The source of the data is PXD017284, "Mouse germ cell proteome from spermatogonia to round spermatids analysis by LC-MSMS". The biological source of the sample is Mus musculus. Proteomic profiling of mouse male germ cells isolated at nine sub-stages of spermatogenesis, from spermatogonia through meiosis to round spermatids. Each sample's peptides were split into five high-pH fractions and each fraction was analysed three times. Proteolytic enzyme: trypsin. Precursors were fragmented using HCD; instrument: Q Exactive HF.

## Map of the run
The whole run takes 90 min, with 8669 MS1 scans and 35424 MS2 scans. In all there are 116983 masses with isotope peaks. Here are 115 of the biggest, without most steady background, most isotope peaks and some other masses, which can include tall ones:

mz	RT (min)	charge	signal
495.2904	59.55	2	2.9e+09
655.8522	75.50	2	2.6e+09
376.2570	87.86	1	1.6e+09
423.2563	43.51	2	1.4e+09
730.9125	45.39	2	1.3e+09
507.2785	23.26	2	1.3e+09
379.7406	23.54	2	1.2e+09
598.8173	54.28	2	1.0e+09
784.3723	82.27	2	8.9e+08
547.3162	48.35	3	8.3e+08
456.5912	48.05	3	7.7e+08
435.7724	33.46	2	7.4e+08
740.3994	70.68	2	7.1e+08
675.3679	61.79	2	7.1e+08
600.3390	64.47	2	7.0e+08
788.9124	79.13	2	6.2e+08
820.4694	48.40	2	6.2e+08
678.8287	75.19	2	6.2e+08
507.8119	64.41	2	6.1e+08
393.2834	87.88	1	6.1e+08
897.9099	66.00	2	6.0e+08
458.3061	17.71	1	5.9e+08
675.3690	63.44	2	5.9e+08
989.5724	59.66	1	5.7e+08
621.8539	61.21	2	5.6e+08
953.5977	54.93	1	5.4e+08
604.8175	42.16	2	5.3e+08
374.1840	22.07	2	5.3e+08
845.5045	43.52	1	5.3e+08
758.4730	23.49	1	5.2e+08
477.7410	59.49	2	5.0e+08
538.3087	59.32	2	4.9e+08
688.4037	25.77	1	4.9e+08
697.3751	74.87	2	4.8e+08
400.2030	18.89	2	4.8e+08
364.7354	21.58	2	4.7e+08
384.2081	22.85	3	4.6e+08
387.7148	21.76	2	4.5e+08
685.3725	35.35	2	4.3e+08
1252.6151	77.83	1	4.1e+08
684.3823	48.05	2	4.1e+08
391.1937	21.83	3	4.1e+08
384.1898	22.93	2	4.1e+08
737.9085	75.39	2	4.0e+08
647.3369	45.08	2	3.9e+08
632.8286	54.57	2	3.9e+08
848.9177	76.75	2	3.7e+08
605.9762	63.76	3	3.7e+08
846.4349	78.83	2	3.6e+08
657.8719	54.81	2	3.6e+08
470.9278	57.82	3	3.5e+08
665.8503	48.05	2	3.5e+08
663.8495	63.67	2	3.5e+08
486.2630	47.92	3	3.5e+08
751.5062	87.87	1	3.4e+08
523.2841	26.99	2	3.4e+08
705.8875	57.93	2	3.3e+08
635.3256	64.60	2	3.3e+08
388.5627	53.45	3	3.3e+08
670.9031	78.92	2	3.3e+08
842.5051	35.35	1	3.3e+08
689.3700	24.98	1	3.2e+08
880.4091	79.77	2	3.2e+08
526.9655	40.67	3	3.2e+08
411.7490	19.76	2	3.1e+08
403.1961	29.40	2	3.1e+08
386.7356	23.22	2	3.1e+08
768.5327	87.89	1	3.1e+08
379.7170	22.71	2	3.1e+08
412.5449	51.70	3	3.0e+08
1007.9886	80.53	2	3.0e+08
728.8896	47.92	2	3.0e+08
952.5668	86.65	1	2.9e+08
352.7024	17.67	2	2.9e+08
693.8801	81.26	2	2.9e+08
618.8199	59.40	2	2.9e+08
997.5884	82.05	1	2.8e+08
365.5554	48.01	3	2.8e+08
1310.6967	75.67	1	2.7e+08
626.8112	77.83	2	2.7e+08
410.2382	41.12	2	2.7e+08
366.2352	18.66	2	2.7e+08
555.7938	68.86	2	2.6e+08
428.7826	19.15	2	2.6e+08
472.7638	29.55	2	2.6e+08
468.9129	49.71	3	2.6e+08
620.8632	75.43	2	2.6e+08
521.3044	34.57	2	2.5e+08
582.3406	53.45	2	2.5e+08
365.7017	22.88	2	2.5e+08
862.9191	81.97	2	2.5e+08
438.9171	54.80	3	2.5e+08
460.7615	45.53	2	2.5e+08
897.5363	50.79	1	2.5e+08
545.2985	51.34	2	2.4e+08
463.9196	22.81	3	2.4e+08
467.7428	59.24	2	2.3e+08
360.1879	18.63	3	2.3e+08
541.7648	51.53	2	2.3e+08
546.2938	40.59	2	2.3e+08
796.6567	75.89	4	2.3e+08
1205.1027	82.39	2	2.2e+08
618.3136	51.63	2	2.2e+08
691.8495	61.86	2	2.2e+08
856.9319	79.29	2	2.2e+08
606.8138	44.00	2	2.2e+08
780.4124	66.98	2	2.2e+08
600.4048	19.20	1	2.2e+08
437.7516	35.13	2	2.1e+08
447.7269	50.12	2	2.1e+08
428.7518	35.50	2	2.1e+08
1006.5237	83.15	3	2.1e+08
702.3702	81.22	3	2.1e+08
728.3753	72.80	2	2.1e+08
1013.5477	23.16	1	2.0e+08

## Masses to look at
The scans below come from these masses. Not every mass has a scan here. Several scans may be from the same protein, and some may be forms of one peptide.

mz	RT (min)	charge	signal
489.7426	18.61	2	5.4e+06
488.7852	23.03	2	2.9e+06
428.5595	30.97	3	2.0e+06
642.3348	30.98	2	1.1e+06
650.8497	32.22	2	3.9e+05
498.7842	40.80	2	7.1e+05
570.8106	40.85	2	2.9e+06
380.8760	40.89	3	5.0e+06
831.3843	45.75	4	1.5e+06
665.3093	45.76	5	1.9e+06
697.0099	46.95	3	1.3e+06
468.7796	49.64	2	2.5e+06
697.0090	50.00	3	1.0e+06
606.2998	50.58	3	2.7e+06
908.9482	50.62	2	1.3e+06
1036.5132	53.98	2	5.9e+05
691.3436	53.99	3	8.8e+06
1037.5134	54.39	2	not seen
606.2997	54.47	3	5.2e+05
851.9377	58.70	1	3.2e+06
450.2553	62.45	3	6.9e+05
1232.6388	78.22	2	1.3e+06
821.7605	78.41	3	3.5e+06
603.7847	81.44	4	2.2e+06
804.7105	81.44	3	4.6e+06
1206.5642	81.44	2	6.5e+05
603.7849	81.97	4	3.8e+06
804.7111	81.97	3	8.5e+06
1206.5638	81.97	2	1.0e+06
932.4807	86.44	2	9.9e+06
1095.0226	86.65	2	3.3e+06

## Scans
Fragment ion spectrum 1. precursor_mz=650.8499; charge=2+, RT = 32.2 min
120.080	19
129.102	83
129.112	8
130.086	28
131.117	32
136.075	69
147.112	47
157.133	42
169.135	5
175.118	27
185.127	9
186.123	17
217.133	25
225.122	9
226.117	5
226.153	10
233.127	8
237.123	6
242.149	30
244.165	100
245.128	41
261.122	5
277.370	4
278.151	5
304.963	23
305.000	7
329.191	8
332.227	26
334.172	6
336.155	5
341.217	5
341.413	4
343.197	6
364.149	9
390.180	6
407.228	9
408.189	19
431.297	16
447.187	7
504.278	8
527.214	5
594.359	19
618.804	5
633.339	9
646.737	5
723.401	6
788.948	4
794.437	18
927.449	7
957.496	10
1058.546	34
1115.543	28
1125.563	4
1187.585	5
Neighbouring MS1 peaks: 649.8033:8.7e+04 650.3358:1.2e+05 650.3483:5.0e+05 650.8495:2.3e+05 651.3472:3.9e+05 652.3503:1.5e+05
Rank 1: IQTYAEYVGKK with an M+1 precursor - 99%
Source protein: Poly(A)-specific ribonuclease PARN (Parn, Q8VDG3)
Peak labels:
ion	m/z
y1	147.112
y3	332.227
y4	431.297
y5	594.359
y6	723.401
y7	794.437
y8	957.496
y9	1058.546
b2	242.149
b3	343.197
y1-H2O	129.102
y1-NH3	130.086
b2-NH3	225.122
int TYA	336.155
int YAE	364.149
int YAEY	527.214
immonium Y	136.075

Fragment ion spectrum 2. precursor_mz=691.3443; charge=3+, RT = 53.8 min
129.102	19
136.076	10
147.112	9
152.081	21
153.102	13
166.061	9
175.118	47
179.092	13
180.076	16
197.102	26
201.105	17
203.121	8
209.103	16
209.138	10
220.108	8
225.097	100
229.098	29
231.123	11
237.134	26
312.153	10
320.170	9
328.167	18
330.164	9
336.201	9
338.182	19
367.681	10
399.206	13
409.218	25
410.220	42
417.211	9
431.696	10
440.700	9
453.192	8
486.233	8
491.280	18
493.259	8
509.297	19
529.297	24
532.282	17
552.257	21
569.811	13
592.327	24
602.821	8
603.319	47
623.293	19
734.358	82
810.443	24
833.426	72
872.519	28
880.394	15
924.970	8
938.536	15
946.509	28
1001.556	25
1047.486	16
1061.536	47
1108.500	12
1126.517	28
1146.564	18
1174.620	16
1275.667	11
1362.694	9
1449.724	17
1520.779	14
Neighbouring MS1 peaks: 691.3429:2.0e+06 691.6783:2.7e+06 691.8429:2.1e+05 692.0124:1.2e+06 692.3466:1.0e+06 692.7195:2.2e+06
Rank 1: HSPMVASSTLDIVMANKDR - 99%
Source protein: Ribonucleoside-diphosphate reductase large subunit (Rrm1, P07742)
Peak labels:
ion	m/z
y1	175.118
y4	532.282
y5	603.319
y6	734.358
y6++	367.681
y7	833.426
y7++	417.211
y8	946.509
y9	1061.536
y10	1174.620
y11	1275.667
y12	1362.694
y13	1449.724
y14	1520.779
b2	225.097
b4	453.192
b5	552.257
b6	623.293
b6++	312.153
b11	1126.517
b9-H2O	880.394
b9-H2O++	440.700
b11-H2O	1108.500
a2	197.102
int PM-CO	201.105
int PM	229.098
int PMV	328.167
int TLD	330.164
int PMVA	399.206
int PMVAS	486.233

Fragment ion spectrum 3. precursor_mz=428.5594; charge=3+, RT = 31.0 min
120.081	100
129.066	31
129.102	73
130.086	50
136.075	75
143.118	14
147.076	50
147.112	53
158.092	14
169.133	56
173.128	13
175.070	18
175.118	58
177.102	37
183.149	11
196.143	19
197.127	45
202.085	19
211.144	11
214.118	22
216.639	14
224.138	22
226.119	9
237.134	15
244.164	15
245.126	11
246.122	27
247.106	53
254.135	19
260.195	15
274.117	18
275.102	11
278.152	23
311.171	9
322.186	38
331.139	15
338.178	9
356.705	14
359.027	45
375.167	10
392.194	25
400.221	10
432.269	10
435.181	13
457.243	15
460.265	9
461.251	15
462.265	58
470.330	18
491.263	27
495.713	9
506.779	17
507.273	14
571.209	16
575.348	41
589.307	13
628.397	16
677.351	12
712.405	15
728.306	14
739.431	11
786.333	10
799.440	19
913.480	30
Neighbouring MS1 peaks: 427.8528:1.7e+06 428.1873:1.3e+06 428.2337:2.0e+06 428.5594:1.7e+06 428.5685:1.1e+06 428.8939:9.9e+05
Rank 1: SSPVNSHLSLSR - 99%
Source protein: Protein WWC2 (Wwc2, Q6NXJ0)
Peak labels:
ion	m/z
y1	175.118
y4	462.265
y5	575.348
y6	712.405
y6++	356.705
y7	799.440
y7++	400.221
y8	913.480
y8++	457.243
y9++	506.779
b2	175.070
y1-NH3	158.092
y2-NH3	245.126
a2	147.076
int PVN	311.171
int SHL	338.178

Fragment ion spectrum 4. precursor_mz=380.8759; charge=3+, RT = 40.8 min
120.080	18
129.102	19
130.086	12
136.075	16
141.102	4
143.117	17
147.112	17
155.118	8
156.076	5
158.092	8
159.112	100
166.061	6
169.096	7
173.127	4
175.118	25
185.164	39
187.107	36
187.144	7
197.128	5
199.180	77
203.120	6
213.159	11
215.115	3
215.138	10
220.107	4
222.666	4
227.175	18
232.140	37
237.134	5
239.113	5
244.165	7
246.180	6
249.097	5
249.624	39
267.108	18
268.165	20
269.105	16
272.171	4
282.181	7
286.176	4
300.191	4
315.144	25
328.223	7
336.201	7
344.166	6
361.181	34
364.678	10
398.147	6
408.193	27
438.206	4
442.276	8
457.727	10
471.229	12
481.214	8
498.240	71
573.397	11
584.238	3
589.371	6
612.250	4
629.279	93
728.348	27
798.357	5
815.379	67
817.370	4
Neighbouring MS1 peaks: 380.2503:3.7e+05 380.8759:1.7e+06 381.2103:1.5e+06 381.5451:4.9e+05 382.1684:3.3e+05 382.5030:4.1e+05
Rank 1: LLVSVMHEGR - 99%
Source protein: URB2 ribosome biogenesis 2 homolog (S. cerevisiae) (Urb2, E9Q7L1)
Peak labels:
ion	m/z
y1	175.118
y2	232.140
y3	361.181
y4	498.240
y4++	249.624
y5	629.279
y5++	315.144
y6	728.348
y6++	364.678
y7	815.379
y7++	408.193
y8++	457.727
b2	227.175
y1-NH3	158.092
y2-NH3	215.115
y4-NH3	481.214
y5-NH3	612.250
y7-NH3	798.357
a2	199.180
int VS-CO	159.112
int VS-H2O	169.096
int LV-CO	185.164
int VS	187.107
int LV	213.159
int HE-CO	239.113
int HE-H2O	249.097
int HE	267.108
int VSV-H2O	268.165
int MH	269.105
int LVS-H2O	282.181
int VSV	286.176
int LVS	300.191
int MHE	398.147

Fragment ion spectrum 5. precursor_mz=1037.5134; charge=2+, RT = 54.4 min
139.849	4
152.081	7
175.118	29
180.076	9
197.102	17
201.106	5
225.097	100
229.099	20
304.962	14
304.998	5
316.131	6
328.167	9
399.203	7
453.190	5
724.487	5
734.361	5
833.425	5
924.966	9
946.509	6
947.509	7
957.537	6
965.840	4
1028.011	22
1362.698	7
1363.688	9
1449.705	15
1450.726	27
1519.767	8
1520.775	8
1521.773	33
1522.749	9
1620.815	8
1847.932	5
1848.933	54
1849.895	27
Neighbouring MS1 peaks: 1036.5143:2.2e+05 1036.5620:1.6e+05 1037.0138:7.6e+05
Rank 1: HSPMVASSTLDIVMANKDR with an M+2 precursor - 90%
Source protein: Ribonucleoside-diphosphate reductase large subunit (Rrm1, P07742)
Peak labels:
ion	m/z
y1	175.118
y6	734.361
y7	833.425
y8	946.509
y12	1362.698
y14	1520.775
y17	1847.932
b2	225.097
b4	453.190
b15-H2O	1522.749
a2	197.102
int PM-CO	201.106
int PM	229.099
int SPM	316.131
int PMV	328.167
int PMVA	399.203
y8 isotope	947.509
y14 isotope	1521.773
y17 isotope	1848.933

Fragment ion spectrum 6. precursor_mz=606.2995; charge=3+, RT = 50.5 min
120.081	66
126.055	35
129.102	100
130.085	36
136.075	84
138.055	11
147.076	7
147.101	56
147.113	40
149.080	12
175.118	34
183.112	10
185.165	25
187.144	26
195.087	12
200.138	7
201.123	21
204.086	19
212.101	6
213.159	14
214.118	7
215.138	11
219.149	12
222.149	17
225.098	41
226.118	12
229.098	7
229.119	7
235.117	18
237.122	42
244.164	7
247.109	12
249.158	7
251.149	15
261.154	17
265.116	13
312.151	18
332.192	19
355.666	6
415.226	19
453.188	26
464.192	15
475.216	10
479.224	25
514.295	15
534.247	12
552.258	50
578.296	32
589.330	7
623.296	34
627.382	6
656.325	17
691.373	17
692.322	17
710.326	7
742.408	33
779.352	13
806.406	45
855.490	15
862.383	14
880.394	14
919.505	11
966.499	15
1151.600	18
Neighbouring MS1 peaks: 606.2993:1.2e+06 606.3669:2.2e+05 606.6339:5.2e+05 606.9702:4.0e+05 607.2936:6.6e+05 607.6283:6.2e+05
Relative to scan 2, the neutral mass is about 255.13 Da lighter. The peaks in common include scan 2's b2, b4, b5, b6 and b6++. Shifted by that mass: that scan's y6 to 479.224 (y4 here), y7 to 578.296 (y5 here), y8 to 691.373 (y6 here), y9 to 806.406 (y7 here).
Rank 1: HSPMVASSTLDIVM(ox)ANK - 99%
Source protein: Ribonucleoside-diphosphate reductase large subunit (Rrm1, P07742)
Peak labels:
ion	m/z
y1	147.113
y2	261.154
y3	332.192
y4	479.224
y5	578.296
y6	691.373
y7	806.406
b2	225.098
b4	453.188
b5	552.258
b6	623.296
b6++	312.151
b7	710.326
b7++	355.666
y1-H2O	129.102
y1-NH3	130.085
y4-CH4SO	415.226
y5-CH4SO	514.295
y6-CH4SO	627.382
y7-CH4SO	742.408
y8-CH4SO	855.490
b5-H2O	534.247
b7-H2O	692.322
b8-H2O	779.352
b9-H2O	880.394

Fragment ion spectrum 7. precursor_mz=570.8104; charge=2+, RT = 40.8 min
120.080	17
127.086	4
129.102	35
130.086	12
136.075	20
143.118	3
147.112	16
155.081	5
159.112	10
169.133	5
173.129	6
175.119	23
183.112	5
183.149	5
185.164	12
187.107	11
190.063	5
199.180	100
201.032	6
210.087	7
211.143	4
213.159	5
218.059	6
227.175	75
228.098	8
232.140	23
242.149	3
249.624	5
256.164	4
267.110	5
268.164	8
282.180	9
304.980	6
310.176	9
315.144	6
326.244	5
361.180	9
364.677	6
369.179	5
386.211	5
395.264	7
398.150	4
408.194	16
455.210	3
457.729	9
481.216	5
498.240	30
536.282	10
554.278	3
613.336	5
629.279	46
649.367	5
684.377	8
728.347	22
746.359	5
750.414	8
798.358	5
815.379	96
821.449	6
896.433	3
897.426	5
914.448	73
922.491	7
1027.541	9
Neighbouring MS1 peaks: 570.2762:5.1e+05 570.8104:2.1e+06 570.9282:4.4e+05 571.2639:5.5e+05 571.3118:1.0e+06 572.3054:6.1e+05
The same neutral mass as scan 4, at another charge and at about the same time. The peaks in common include that scan's y4, y5, y5++, y6, y6++, y7, y7++ and y8++.
Rank 1: LLVSVMHEGR - 99%
Source protein: URB2 ribosome biogenesis 2 homolog (S. cerevisiae) (Urb2, E9Q7L1)
Peak labels:
ion	m/z
y1	175.119
y2	232.140
y3	361.180
y4	498.240
y5	629.279
y5++	315.144
y6	728.347
y6++	364.677
y7	815.379
y7++	408.194
y8	914.448
y8++	457.729
y9	1027.541
b2	227.175
b3	326.244
y4-NH3	481.216
y7-NH3	798.358
y8-H2O	896.433
y8-NH3	897.426
b4-H2O	395.264
a2	199.180
int VS-CO	159.112
int LV-CO	185.164
int VS	187.107
int LV	213.159
int HE	267.110
int MHE	398.150

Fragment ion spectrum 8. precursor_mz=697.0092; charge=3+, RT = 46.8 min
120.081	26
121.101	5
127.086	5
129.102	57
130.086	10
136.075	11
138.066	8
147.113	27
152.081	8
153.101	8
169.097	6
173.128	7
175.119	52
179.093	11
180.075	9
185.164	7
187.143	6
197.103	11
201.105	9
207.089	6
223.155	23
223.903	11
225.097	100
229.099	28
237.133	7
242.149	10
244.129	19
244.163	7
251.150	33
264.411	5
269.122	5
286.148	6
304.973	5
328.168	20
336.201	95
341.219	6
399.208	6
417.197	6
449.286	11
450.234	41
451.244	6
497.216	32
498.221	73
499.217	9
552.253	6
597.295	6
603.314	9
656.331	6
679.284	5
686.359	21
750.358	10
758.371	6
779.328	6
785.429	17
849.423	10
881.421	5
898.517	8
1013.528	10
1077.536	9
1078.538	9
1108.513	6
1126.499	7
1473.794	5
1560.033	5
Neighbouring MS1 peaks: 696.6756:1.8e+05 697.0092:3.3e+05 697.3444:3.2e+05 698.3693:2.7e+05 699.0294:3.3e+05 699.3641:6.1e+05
Rank 1: HSPMVASSTLDIVM(ox)ANKDR with an M+1 precursor - 90%
Source protein: Ribonucleoside-diphosphate reductase large subunit (Rrm1, P07742)
Peak labels:
ion	m/z
y1	175.119
y5	603.314
y6	750.358
y7	849.423
y9	1077.536
b2	225.097
b5	552.253
b11	1126.499
y6-CH4SO	686.359
y7-CH4SO	785.429
y9-CH4SO	1013.528
b2-H2O	207.089
b11-H2O	1108.513
a2	197.103
int PMV	328.168
int PMVA	399.208
int STLD	417.197
y9 isotope	1078.538

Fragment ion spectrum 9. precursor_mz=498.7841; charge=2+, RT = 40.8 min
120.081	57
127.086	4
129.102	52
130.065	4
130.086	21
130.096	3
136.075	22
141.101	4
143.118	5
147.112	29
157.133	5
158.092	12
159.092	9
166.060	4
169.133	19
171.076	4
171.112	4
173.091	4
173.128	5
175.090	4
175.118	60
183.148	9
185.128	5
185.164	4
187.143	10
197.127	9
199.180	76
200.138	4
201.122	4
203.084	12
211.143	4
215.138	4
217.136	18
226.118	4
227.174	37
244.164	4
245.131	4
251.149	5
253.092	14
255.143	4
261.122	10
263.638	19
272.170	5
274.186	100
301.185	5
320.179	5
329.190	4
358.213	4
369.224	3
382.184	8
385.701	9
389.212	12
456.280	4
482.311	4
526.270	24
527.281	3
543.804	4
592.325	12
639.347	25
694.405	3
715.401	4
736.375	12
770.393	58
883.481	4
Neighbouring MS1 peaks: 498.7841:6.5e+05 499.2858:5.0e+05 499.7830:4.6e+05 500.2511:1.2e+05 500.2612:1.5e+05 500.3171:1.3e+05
Rank 1: LIMLHDVR - 99%
Source protein: a variant or close relative of Trafficking protein particle complex subunit 2 (Trappc2, Q9CQP2)
Peak labels:
ion	m/z
y1	175.118
y2	274.186
y3	389.212
y4	526.270
y4++	263.638
y5	639.347
y5++	320.179
y6	770.393
y6++	385.701
y7	883.481
b2	227.174
b3	358.213
y1-NH3	158.092
a2	199.180
int IM-CO	217.136
int IM	245.131
int LH	251.149
int HD	253.092

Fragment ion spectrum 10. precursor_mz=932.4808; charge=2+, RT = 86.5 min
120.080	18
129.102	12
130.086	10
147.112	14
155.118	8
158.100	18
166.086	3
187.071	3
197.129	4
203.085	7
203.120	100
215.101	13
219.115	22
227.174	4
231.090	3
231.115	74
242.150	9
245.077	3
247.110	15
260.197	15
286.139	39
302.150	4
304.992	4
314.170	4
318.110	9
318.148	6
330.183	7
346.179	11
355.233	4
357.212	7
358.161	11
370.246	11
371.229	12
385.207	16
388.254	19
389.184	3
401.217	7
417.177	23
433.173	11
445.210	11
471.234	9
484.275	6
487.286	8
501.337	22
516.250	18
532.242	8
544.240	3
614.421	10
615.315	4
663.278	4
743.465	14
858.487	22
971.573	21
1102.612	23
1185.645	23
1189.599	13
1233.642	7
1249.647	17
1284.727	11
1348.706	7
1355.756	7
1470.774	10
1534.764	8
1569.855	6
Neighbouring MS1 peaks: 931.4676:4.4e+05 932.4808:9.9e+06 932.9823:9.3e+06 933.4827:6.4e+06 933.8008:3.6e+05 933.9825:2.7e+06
Rank 1: MVVDAVM(ox)MLDELLQLK - 98%
Source protein: T-complex protein 1 subunit eta (Cct7, P80313)
Peak labels:
ion	m/z
y1	147.112
y2	260.197
y3	388.254
y4	501.337
y5	614.421
y6	743.465
y7	858.487
y8	971.573
y9	1102.612
y10	1249.647
y11	1348.706
b2	231.115
b3	330.183
b4	445.210
b5	516.250
b6	615.315
y1-H2O	129.102
y1-NH3	130.086
y3-H2O	370.246
y3-NH3	371.229
y10-CH4SO	1185.645
y12-CH4SO	1355.756
y13-CH4SO	1470.774
y14-CH4SO	1569.855
a2	203.120
int DA	187.071
int VD	215.101
int VM(ox)-CO	219.115
int LL	227.174
int LQ	242.150
int DE	245.077
int VM(ox)	247.110
int VDA	286.139
int VVD	314.170
int AVM(ox)	318.148
int LLQ	355.233
int LDE	358.161
int VVDA	385.207
int DAVM(ox)	433.173
int ELLQ	484.275

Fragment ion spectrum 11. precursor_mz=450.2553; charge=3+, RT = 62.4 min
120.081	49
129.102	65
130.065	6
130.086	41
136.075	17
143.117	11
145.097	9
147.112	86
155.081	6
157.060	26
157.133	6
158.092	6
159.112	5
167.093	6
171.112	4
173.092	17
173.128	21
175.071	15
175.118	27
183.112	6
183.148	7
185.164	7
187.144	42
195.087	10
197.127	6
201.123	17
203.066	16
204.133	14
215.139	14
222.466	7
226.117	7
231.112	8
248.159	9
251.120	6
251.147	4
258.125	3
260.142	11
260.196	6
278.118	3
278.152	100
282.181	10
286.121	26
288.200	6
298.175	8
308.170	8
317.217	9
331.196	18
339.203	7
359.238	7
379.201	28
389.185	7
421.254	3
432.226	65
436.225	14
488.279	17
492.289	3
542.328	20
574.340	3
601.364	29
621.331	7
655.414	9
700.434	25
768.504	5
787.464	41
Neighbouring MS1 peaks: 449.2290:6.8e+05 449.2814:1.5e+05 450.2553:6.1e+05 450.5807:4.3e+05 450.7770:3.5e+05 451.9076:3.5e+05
Rank 1: SDALGHILPQLGK - 99%
Source protein: Phosphatidate phosphatase LPIN3 (Lpin3, Q99PI4)
Peak labels:
ion	m/z
y1	147.112
y2	204.133
y3	317.217
y3++	159.112
y5	542.328
y6	655.414
b2	203.066
y1-H2O	129.102
y1-NH3	130.086
a2	175.071
int LGH	308.170
int LPQ	339.203
int LGHI	421.254

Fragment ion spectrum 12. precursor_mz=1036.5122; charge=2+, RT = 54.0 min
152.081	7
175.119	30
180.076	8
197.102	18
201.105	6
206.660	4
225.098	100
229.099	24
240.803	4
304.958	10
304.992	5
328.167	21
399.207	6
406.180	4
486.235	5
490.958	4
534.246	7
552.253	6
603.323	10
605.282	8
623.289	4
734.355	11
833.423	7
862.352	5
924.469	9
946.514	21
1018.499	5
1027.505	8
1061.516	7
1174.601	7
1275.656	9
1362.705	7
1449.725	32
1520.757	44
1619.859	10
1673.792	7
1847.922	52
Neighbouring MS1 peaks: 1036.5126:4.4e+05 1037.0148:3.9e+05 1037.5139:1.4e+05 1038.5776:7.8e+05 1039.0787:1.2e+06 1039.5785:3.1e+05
The same neutral mass as scan 2, at another charge and at about the same time. The peaks in common include that scan's y7, y8, y9, y10, y11, y12, y13 and y14.
Rank 1: HSPMVASSTLDIVMANKDR - 99%
Source protein: Ribonucleoside-diphosphate reductase large subunit (Rrm1, P07742)
Peak labels:
ion	m/z
y1	175.119
y5	603.323
y6	734.355
y7	833.423
y8	946.514
y9	1061.516
y10	1174.601
y11	1275.656
y12	1362.705
y13	1449.725
y14	1520.757
y15	1619.859
y17	1847.922
y17++	924.469
b2	225.098
b5	552.253
b6	623.289
b5-H2O	534.246
b6-H2O	605.282
a2	197.102
precursor-H2O++	1027.505
int PM-CO	201.105
int PM	229.099
int PMV	328.167
int PMVAS	486.235

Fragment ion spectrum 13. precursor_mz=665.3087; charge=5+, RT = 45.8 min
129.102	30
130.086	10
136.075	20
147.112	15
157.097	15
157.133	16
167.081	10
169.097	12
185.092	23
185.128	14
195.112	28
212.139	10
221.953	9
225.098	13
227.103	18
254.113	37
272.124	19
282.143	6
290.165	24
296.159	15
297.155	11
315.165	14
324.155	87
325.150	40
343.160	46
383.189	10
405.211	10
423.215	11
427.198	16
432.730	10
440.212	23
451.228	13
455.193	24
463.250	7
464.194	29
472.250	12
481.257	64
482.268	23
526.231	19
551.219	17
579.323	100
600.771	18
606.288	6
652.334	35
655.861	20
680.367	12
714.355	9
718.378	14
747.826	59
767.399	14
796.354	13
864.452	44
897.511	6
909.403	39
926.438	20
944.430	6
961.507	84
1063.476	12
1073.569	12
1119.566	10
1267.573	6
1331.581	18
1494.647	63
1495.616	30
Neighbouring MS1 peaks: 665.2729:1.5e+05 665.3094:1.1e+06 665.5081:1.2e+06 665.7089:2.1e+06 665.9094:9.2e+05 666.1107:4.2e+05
Rank 1: YYHSPTNTVHMYPPEMAPSSAPPSTPPTHK - 99%
Source protein: Ubiquitin carboxyl-terminal hydrolase 8 (Usp8, Q80U87)
Peak labels:
ion	m/z
y1	147.112
y4	482.268
y5	579.323
y5++	290.165
y6	680.367
y7	767.399
y8	864.452
y8++	432.730
y9	961.507
y9++	481.257
y11	1119.566
y13++	652.334
b3	464.194
b4	551.219
b9	1063.476
b10++	600.771
b11	1331.581
b12	1494.647
b12++	747.826
b13++	796.354
b15++	909.403
y1-H2O	129.102
y1-NH3	130.086
y9-H2O++	472.250
int SP-CO	157.097
int SP-H2O	167.081
int AP	169.097
int SP	185.092
int PP	195.112
int HS	225.098
int PE	227.103
int PSS-H2O	254.113
int PSS	272.124
int PPS	282.143
int TPP	296.159
int NTV-H2O	297.155
int NTV	315.165
int PPE	324.155
int APSS	343.160
int PPST	383.189
int PSSAP	440.212
int PPEM	455.193
int PPEMA	526.231
immonium Y	136.075

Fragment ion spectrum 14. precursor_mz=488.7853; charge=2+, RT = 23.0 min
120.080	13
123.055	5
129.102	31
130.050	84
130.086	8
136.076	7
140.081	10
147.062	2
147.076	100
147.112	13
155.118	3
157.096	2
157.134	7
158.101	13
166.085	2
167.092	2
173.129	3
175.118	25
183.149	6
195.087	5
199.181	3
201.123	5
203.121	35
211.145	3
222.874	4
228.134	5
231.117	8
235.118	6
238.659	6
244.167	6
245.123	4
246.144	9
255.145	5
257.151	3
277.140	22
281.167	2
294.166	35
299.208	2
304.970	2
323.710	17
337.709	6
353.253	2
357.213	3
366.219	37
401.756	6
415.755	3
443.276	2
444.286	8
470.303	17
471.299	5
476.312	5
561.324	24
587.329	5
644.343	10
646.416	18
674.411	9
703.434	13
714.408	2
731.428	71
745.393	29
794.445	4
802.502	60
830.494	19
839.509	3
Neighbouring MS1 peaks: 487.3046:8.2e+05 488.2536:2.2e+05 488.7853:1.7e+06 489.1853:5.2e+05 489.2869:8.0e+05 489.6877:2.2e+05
Rank 1: HRPIGIGVQ - 99%
Source protein: Ribonucleoside-diphosphate reductase large subunit (Rrm1, P07742)
Peak labels:
ion	m/z
y1	147.076
y2	246.144
y8	839.509
b2	294.166
b5	561.324
b5++	281.167
b6	674.411
b6++	337.709
b7	731.428
b7++	366.219
b8	830.494
b8++	415.755
y1-NH3	130.050
y2-H2O	228.134
b2-NH3	277.140
b7-NH3	714.408
b7-H2O++	357.213
a6	646.416
a7	703.434
a8	802.502
int GV-CO	129.102
int GV	157.096
int PI-CO	183.149
int PI	211.145

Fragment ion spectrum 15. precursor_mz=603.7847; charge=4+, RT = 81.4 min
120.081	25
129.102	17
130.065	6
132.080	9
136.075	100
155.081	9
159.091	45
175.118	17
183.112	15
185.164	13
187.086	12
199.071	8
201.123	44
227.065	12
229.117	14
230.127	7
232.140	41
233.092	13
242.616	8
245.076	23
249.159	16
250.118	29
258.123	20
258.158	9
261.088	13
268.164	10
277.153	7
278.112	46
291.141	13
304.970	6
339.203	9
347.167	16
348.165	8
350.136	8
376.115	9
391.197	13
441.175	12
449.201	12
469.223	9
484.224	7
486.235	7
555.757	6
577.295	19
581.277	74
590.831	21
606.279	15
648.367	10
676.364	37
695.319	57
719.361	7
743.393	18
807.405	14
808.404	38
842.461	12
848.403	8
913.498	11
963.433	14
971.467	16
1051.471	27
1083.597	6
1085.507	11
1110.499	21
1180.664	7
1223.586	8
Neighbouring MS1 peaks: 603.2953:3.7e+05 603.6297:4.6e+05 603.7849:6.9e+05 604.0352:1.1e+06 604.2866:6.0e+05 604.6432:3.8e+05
Rank 1: KVFSDVMEDLYNYINPHN(deam)GR - 99%
Source protein: Ribonucleoside-diphosphate reductase large subunit (Rrm1, P07742)
Peak labels:
ion	m/z
y1	175.118
y2	232.140
y3	347.167
y4	484.224
y4++	242.616
y5	581.277
y5++	291.141
y6	695.319
y6++	348.165
y7	808.404
y8	971.467
y8++	486.235
y9	1085.507
b5	577.295
b6	676.364
b7	807.405
b9	1051.471
b19-H2O++	1110.499
a6	648.367
int DL-CO	201.123
int ED-H2O	227.065
int DL	229.117
int ED	245.076
int LY-CO	249.159
int YN-CO	250.118
int ME	261.088
int LY	277.153
int YN	278.112
int FSD	350.136
int MED	376.115
int LYN	391.197
int YNY	441.175
int VFSD	449.201
immonium F	120.081
immonium Y	136.075

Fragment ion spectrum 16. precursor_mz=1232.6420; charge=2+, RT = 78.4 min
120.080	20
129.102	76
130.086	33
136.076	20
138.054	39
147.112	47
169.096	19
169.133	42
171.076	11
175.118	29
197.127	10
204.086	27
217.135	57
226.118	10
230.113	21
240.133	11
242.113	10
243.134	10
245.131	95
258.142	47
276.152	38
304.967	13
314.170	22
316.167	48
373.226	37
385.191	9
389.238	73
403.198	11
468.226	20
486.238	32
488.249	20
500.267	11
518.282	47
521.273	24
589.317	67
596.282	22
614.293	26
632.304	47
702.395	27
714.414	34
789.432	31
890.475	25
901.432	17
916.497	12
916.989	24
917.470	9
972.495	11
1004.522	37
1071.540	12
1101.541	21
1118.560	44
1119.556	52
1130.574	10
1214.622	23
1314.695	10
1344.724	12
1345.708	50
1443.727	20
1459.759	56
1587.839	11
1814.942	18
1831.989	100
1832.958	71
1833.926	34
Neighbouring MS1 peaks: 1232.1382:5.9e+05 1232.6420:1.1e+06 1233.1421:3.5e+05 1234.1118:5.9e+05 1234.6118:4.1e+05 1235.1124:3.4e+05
Rank 1: LMASTQPFKDIINNTSLAELEK with an M+1 precursor - 99%
Source protein: Poly(A)-specific ribonuclease PARN (Parn, Q8VDG3)
Peak labels:
ion	m/z
y1	147.112
y2	276.152
y3	389.238
y4	518.282
y5	589.317
y6	702.395
y7	789.432
y8	890.475
y10	1118.560
y12	1344.724
y14	1587.839
y16	1831.989
y16++	916.497
b2	245.131
b3	316.167
b4	403.198
b6	632.304
b9	1004.522
b10	1119.556
b12	1345.708
b13	1459.759
y1-H2O	129.102
y1-NH3	130.086
y2-H2O	258.142
y4-H2O	500.267
y16-NH3	1814.942
b4-H2O	385.191
b5-H2O	486.238
b6-H2O	614.293
b10-H2O	1101.541
b11-H2O	1214.622
a2	217.135
int QP	226.118
int TQ	230.113
int EL	243.134
int LAE	314.170
int PFKD	488.249
int PFKDII	714.414
immonium F	120.080

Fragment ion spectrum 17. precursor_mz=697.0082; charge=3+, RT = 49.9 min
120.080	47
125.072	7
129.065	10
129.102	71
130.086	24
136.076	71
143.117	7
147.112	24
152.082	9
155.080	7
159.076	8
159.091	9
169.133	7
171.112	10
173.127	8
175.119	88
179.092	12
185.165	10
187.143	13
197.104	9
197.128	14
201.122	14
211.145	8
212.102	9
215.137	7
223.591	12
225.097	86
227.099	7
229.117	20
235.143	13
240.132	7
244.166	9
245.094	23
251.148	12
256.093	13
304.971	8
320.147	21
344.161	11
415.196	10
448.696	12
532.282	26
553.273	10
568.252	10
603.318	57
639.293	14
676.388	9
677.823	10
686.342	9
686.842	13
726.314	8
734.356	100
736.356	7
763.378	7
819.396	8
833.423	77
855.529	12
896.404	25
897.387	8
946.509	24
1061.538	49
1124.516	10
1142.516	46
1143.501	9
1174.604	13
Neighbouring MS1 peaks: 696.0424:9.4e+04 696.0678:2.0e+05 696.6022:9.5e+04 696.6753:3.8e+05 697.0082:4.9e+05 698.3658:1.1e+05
Rank 1: HSPM(ox)VASSTLDIVMANKDR with an M+1 precursor - 98%
Source protein: Ribonucleoside-diphosphate reductase large subunit (Rrm1, P07742)
Peak labels:
ion	m/z
y1	175.119
y4	532.282
y5	603.318
y6	734.356
y7	833.423
y8	946.509
y9	1061.538
y10	1174.604
b2	225.097
b5	568.252
b6	639.293
b6++	320.147
b7	726.314
b11	1142.516
b9-H2O	896.404
b9-H2O++	448.696
b11-H2O	1124.516
a2	197.104
int VA-CO	143.117
int AS	159.076
int VA	171.112
int TL-CO	187.143
int TL-H2O	197.128
int LD-CO	201.122
int TL	215.137
int LD	229.117
int PM(ox)	245.094
int PM(ox)V	344.161
int PM(ox)VA	415.196

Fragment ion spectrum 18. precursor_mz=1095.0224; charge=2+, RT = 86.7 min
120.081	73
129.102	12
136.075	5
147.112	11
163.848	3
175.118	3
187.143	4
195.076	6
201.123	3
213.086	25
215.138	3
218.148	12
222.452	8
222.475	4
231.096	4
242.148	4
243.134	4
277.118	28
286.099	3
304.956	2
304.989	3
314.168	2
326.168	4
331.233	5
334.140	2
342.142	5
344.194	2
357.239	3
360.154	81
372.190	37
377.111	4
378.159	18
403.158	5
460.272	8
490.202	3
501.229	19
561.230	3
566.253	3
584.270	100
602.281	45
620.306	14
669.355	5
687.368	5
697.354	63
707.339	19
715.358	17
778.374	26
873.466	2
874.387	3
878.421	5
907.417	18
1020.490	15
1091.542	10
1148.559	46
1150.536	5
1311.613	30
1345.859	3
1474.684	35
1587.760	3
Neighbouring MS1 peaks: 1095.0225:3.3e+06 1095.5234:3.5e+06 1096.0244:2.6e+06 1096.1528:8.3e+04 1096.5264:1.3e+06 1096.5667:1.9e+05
Rank 1: (pyro)-QIFETIYYGALEASC(cam)ELAK - 99%
Source protein: Ribonucleoside-diphosphate reductase large subunit (Rrm1, P07742)
Peak labels:
ion	m/z
y1	147.112
y2	218.148
y3	331.233
y4	460.272
y5	620.306
y6	707.339
y7	778.374
y8	907.417
y9	1020.490
y10	1091.542
y11	1148.559
y12	1311.613
y13	1474.684
y14	1587.760
b3	372.190
b4	501.229
b5	602.281
b6	715.358
b7	878.421
y1-H2O	129.102
y2-NH3	201.123
b5-H2O	584.270
b6-H2O	697.354
a3	344.194
a6	687.368
int TI-CO	187.143
int ET-H2O	213.086
int TI	215.138
int ET	231.096
int GAL	242.148
int LE	243.134
int FE	277.118
int ALE	314.168
int SC(cam)E	377.111
immonium F	120.081
immonium Y	136.075

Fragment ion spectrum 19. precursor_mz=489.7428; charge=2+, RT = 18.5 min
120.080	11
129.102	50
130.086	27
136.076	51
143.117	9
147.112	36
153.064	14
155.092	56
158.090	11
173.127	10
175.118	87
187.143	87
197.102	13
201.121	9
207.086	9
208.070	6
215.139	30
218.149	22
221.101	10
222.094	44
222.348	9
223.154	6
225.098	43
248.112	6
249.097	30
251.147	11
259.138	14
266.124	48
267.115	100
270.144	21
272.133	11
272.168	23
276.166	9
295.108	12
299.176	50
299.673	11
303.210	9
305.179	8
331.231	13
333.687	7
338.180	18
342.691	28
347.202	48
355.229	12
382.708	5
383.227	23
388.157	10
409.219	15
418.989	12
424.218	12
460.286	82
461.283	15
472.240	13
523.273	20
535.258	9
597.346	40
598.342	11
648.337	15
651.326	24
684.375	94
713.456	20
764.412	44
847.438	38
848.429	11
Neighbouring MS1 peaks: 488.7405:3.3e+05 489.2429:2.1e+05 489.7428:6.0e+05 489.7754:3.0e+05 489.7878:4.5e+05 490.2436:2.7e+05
Rank 1: MYSHLATR - 99%
Source protein: URB2 ribosome biogenesis 2 homolog (S. cerevisiae) (Urb2, E9Q7L1)
Peak labels:
ion	m/z
y1	175.118
y2	276.166
y3	347.202
y4	460.286
y5	597.346
y5++	299.176
y6	684.375
y6++	342.691
y7	847.438
y7++	424.218
b2	295.108
y1-NH3	158.090
y2-NH3	259.138
y6-H2O++	333.687
a2	267.115
int SH-CO	197.102
int SH-H2O	207.086
int HL-CO	223.154
int SH	225.098
int HL	251.147
int SHL	338.180
int YSH	388.157
int SHLA	409.219
immonium Y	136.076

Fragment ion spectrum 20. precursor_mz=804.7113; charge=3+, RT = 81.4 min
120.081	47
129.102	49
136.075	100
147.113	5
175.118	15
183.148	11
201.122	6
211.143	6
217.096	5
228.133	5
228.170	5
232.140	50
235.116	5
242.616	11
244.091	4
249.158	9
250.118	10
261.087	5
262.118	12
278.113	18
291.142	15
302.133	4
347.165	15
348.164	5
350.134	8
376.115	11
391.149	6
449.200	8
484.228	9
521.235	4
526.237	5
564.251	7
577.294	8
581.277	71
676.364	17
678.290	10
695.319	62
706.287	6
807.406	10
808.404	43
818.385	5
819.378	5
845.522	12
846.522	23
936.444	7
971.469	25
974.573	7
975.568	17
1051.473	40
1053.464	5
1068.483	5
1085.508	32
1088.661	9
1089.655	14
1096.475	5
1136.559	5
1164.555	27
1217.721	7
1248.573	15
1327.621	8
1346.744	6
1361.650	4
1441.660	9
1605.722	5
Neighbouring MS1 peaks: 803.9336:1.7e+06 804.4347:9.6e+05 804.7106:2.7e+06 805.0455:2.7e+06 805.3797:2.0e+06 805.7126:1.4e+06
Same neutral mass as scan 15, in a different charge state and at about the same time. Recurring here: scan 15's y4++, y5, y5++, y6, y6++, y7, y8 and y9.
Rank 1: KVFSDVMEDLYNYINPHN(deam)GR - 99%
Source protein: Ribonucleoside-diphosphate reductase large subunit (Rrm1, P07742)
Peak labels:
ion	m/z
y1	175.118
y2	232.140
y3	347.165
y4	484.228
y4++	242.616
y5	581.277
y5++	291.142
y6	695.319
y6++	348.164
y7	808.404
y8	971.469
y9	1085.508
y10	1248.573
y11	1361.650
y13	1605.722
b2	228.170
b5	577.294
b6	676.364
b7	807.406
b8	936.444
b9	1051.473
b9++	526.237
b10	1164.555
b11	1327.621
b12	1441.660
y5-NH3	564.251
y6-NH3	678.290
y9-NH3	1068.483
b2-NH3	211.143
a10	1136.559
int IN	228.133
int PH	235.116
int YN-CO	250.118
int ME	261.087
int YN	278.113
int SDV	302.133
int FSD	350.134
int MED	376.115
int VFSD	449.200
immonium F	120.081
immonium Y	136.075

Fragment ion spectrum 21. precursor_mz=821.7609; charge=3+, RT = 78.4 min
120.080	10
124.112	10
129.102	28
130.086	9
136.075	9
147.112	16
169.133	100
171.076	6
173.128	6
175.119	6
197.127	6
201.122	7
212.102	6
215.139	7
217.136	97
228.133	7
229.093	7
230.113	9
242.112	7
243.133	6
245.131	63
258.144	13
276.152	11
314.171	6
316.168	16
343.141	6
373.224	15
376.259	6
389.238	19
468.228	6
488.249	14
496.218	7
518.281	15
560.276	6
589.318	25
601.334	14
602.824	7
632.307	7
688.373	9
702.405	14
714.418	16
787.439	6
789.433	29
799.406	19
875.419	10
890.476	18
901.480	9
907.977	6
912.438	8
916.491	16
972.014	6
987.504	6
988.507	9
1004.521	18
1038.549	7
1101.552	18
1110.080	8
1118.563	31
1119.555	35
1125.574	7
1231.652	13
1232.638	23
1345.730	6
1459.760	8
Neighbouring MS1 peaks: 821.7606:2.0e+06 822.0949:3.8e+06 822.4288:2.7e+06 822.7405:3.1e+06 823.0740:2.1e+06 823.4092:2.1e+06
Rank 1: LMASTQPFKDIINNTSLAELEK - 99%
Source protein: Poly(A)-specific ribonuclease PARN (Parn, Q8VDG3)
Peak labels:
ion	m/z
y1	147.112
y2	276.152
y3	389.238
y4	518.281
y5	589.318
y6	702.405
y7	789.433
y8	890.476
y10	1118.563
y11	1231.652
y16++	916.491
y20++	1110.080
b2	245.131
b3	316.168
b6	632.307
b9	1004.521
b10	1119.555
b10++	560.276
b11	1232.638
b12	1345.730
b13	1459.760
y1-H2O	129.102
y1-NH3	130.086
y2-H2O	258.144
y16-NH3++	907.977
y17-NH3++	972.014
b9-NH3	987.504
a2	217.136
int SL-CO	173.128
int SL	201.122
int TQ-H2O	212.102
int EL-CO	215.139
int IN	228.133
int NN	229.093
int TQ	230.113
int EL	243.133
int LAE	314.171
int PFK	373.224
int PFKD	488.249
int PFKDI	601.334
int PFKDII	714.418
immonium F	120.080

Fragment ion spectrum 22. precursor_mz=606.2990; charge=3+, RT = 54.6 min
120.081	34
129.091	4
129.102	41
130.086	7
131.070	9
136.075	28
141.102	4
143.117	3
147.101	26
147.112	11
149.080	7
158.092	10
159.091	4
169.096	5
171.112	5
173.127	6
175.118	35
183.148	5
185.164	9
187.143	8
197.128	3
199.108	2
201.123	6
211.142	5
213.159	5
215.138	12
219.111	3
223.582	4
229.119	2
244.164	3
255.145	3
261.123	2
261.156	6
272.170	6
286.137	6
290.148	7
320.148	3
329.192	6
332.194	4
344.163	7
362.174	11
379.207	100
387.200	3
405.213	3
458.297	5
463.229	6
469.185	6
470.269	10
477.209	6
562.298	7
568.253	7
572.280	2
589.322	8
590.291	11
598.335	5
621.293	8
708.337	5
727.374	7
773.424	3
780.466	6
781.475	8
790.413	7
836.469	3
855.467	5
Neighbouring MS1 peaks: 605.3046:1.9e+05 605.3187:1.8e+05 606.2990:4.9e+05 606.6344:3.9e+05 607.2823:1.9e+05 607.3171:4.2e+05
The same precursor as scan 6, but 4 min later. A modification may sit on another residue here, which would move the fragments between the two sites. Shared peaks include that scan's y1, y2 and y3.
Rank 1: HSPM(ox)VASSTLDIVMANK - 90%
Source protein: Ribonucleoside-diphosphate reductase large subunit (Rrm1, P07742)
Peak labels:
ion	m/z
y1	147.112
y2	261.156
y3	332.194
y4	463.229
y5	562.298
y7	790.413
b4	469.185
b5	568.253
b6++	320.148
y1-H2O	129.102
y1-NH3	130.086
y7-NH3++	387.200

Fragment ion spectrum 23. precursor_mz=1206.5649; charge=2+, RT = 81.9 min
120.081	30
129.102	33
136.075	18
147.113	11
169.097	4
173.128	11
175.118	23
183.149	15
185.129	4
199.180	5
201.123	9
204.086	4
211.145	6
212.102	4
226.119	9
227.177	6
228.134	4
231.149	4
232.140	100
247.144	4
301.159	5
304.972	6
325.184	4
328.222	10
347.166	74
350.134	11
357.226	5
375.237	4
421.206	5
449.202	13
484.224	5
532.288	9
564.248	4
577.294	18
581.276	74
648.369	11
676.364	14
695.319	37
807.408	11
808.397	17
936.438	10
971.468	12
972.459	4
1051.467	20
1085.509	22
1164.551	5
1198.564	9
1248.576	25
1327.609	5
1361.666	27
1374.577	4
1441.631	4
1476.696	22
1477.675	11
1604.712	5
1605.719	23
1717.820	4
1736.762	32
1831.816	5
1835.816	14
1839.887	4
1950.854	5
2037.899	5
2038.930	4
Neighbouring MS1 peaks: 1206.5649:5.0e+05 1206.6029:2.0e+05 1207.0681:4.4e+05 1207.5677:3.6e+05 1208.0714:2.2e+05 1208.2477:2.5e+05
The same neutral mass as scan 20, in a different charge state. Recurring here: that scan's y5, y6, y7, y8, y9, y10, y11 and y13.
Rank 1: KVFSDVMEDLYNYINPHN(deam)GR - 99%
Source protein: Ribonucleoside-diphosphate reductase large subunit (Rrm1, P07742)
Peak labels:
ion	m/z
y1	175.118
y2	232.140
y3	347.166
y4	484.224
y5	581.276
y6	695.319
y7	808.397
y8	971.468
y9	1085.509
y10	1248.576
y11	1361.666
y12	1476.696
y13	1605.719
y14	1736.762
y15	1835.816
y16	1950.854
y17	2037.899
b3	375.237
b5	577.294
b6	676.364
b7	807.408
b8	936.438
b9	1051.467
b10	1164.551
b11	1327.609
b13	1604.712
b14	1717.820
y5-NH3	564.248
b2-NH3	211.145
b3-H2O	357.226
a6	648.369
int NP	212.102
int IN	228.134
int VF	247.144
int INP	325.184
int FSD	350.134
int VFSD	449.202
immonium F	120.081
immonium Y	136.075

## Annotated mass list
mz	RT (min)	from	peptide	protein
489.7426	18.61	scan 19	MYSHLATR	Urb2
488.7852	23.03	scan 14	HRPIGIGVQ	Rrm1
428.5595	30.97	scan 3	SSPVNSHLSLSR	Wwc2
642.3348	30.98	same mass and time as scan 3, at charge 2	SSPVNSHLSLSR	Wwc2
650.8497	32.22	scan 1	IQTYAEYVGKK with an M+1 precursor	Parn
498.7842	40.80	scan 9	LIMLHDVR	a variant or close relative of Trappc2
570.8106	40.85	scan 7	LLVSVMHEGR	Urb2
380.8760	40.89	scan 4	LLVSVMHEGR	Urb2
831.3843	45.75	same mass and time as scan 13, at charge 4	YYHSPTNTVHMYPPEMAPSSAPPSTPPTHK	Usp8
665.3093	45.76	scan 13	YYHSPTNTVHMYPPEMAPSSAPPSTPPTHK	Usp8
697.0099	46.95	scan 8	HSPMVASSTLDIVM(ox)ANKDR with an M+1 precursor	Rrm1
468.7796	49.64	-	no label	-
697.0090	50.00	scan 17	HSPM(ox)VASSTLDIVMANKDR with an M+1 precursor	Rrm1
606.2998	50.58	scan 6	HSPMVASSTLDIVM(ox)ANK	Rrm1
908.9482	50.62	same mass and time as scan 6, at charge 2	HSPMVASSTLDIVM(ox)ANK	Rrm1
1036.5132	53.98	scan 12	HSPMVASSTLDIVMANKDR	Rrm1
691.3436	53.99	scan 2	HSPMVASSTLDIVMANKDR	Rrm1
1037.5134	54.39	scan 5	HSPMVASSTLDIVMANKDR with an M+2 precursor	Rrm1
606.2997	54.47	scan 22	HSPM(ox)VASSTLDIVMANK	Rrm1
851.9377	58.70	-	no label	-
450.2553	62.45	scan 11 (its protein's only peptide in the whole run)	SDALGHILPQLGK	Lpin3 (rests on one peptide)
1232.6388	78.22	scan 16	LMASTQPFKDIINNTSLAELEK with an M+1 precursor	Parn
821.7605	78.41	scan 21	LMASTQPFKDIINNTSLAELEK	Parn
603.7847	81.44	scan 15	KVFSDVMEDLYNYINPHN(deam)GR	Rrm1
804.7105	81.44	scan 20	KVFSDVMEDLYNYINPHN(deam)GR	Rrm1
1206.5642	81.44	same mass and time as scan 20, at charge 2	KVFSDVMEDLYNYINPHN(deam)GR	Rrm1
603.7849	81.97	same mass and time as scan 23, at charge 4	KVFSDVMEDLYNYINPHN(deam)GR	Rrm1
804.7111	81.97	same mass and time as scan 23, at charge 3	KVFSDVMEDLYNYINPHN(deam)GR	Rrm1
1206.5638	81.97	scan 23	KVFSDVMEDLYNYINPHN(deam)GR	Rrm1
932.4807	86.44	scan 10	MVVDAVM(ox)MLDELLQLK	Cct7
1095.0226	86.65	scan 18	(pyro)-QIFETIYYGALEASC(cam)ELAK	Rrm1

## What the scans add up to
- Scans 1, 16 and 21: 2 peptides of Poly(A)-specific ribonuclease PARN (Parn, Q8VDG3). These scans cover residues 320-341 and 499-509 of its 624 residues.
- Scans 2, 5, 6, 8, 12, 14, 15, 17, 18, 20, 22 and 23: 5 peptides of Ribonucleoside-diphosphate reductase large subunit (Rrm1, P07742). These scans cover residues 92-130, 498-506 and 530-548 of its 792 residues.
- Scans 4, 7 and 19: 2 peptides of URB2 ribosome biogenesis 2 homolog (S. cerevisiae) (Urb2, E9Q7L1). These scans cover residues 1399-1408 and 1431-1438 of its 1524 residues.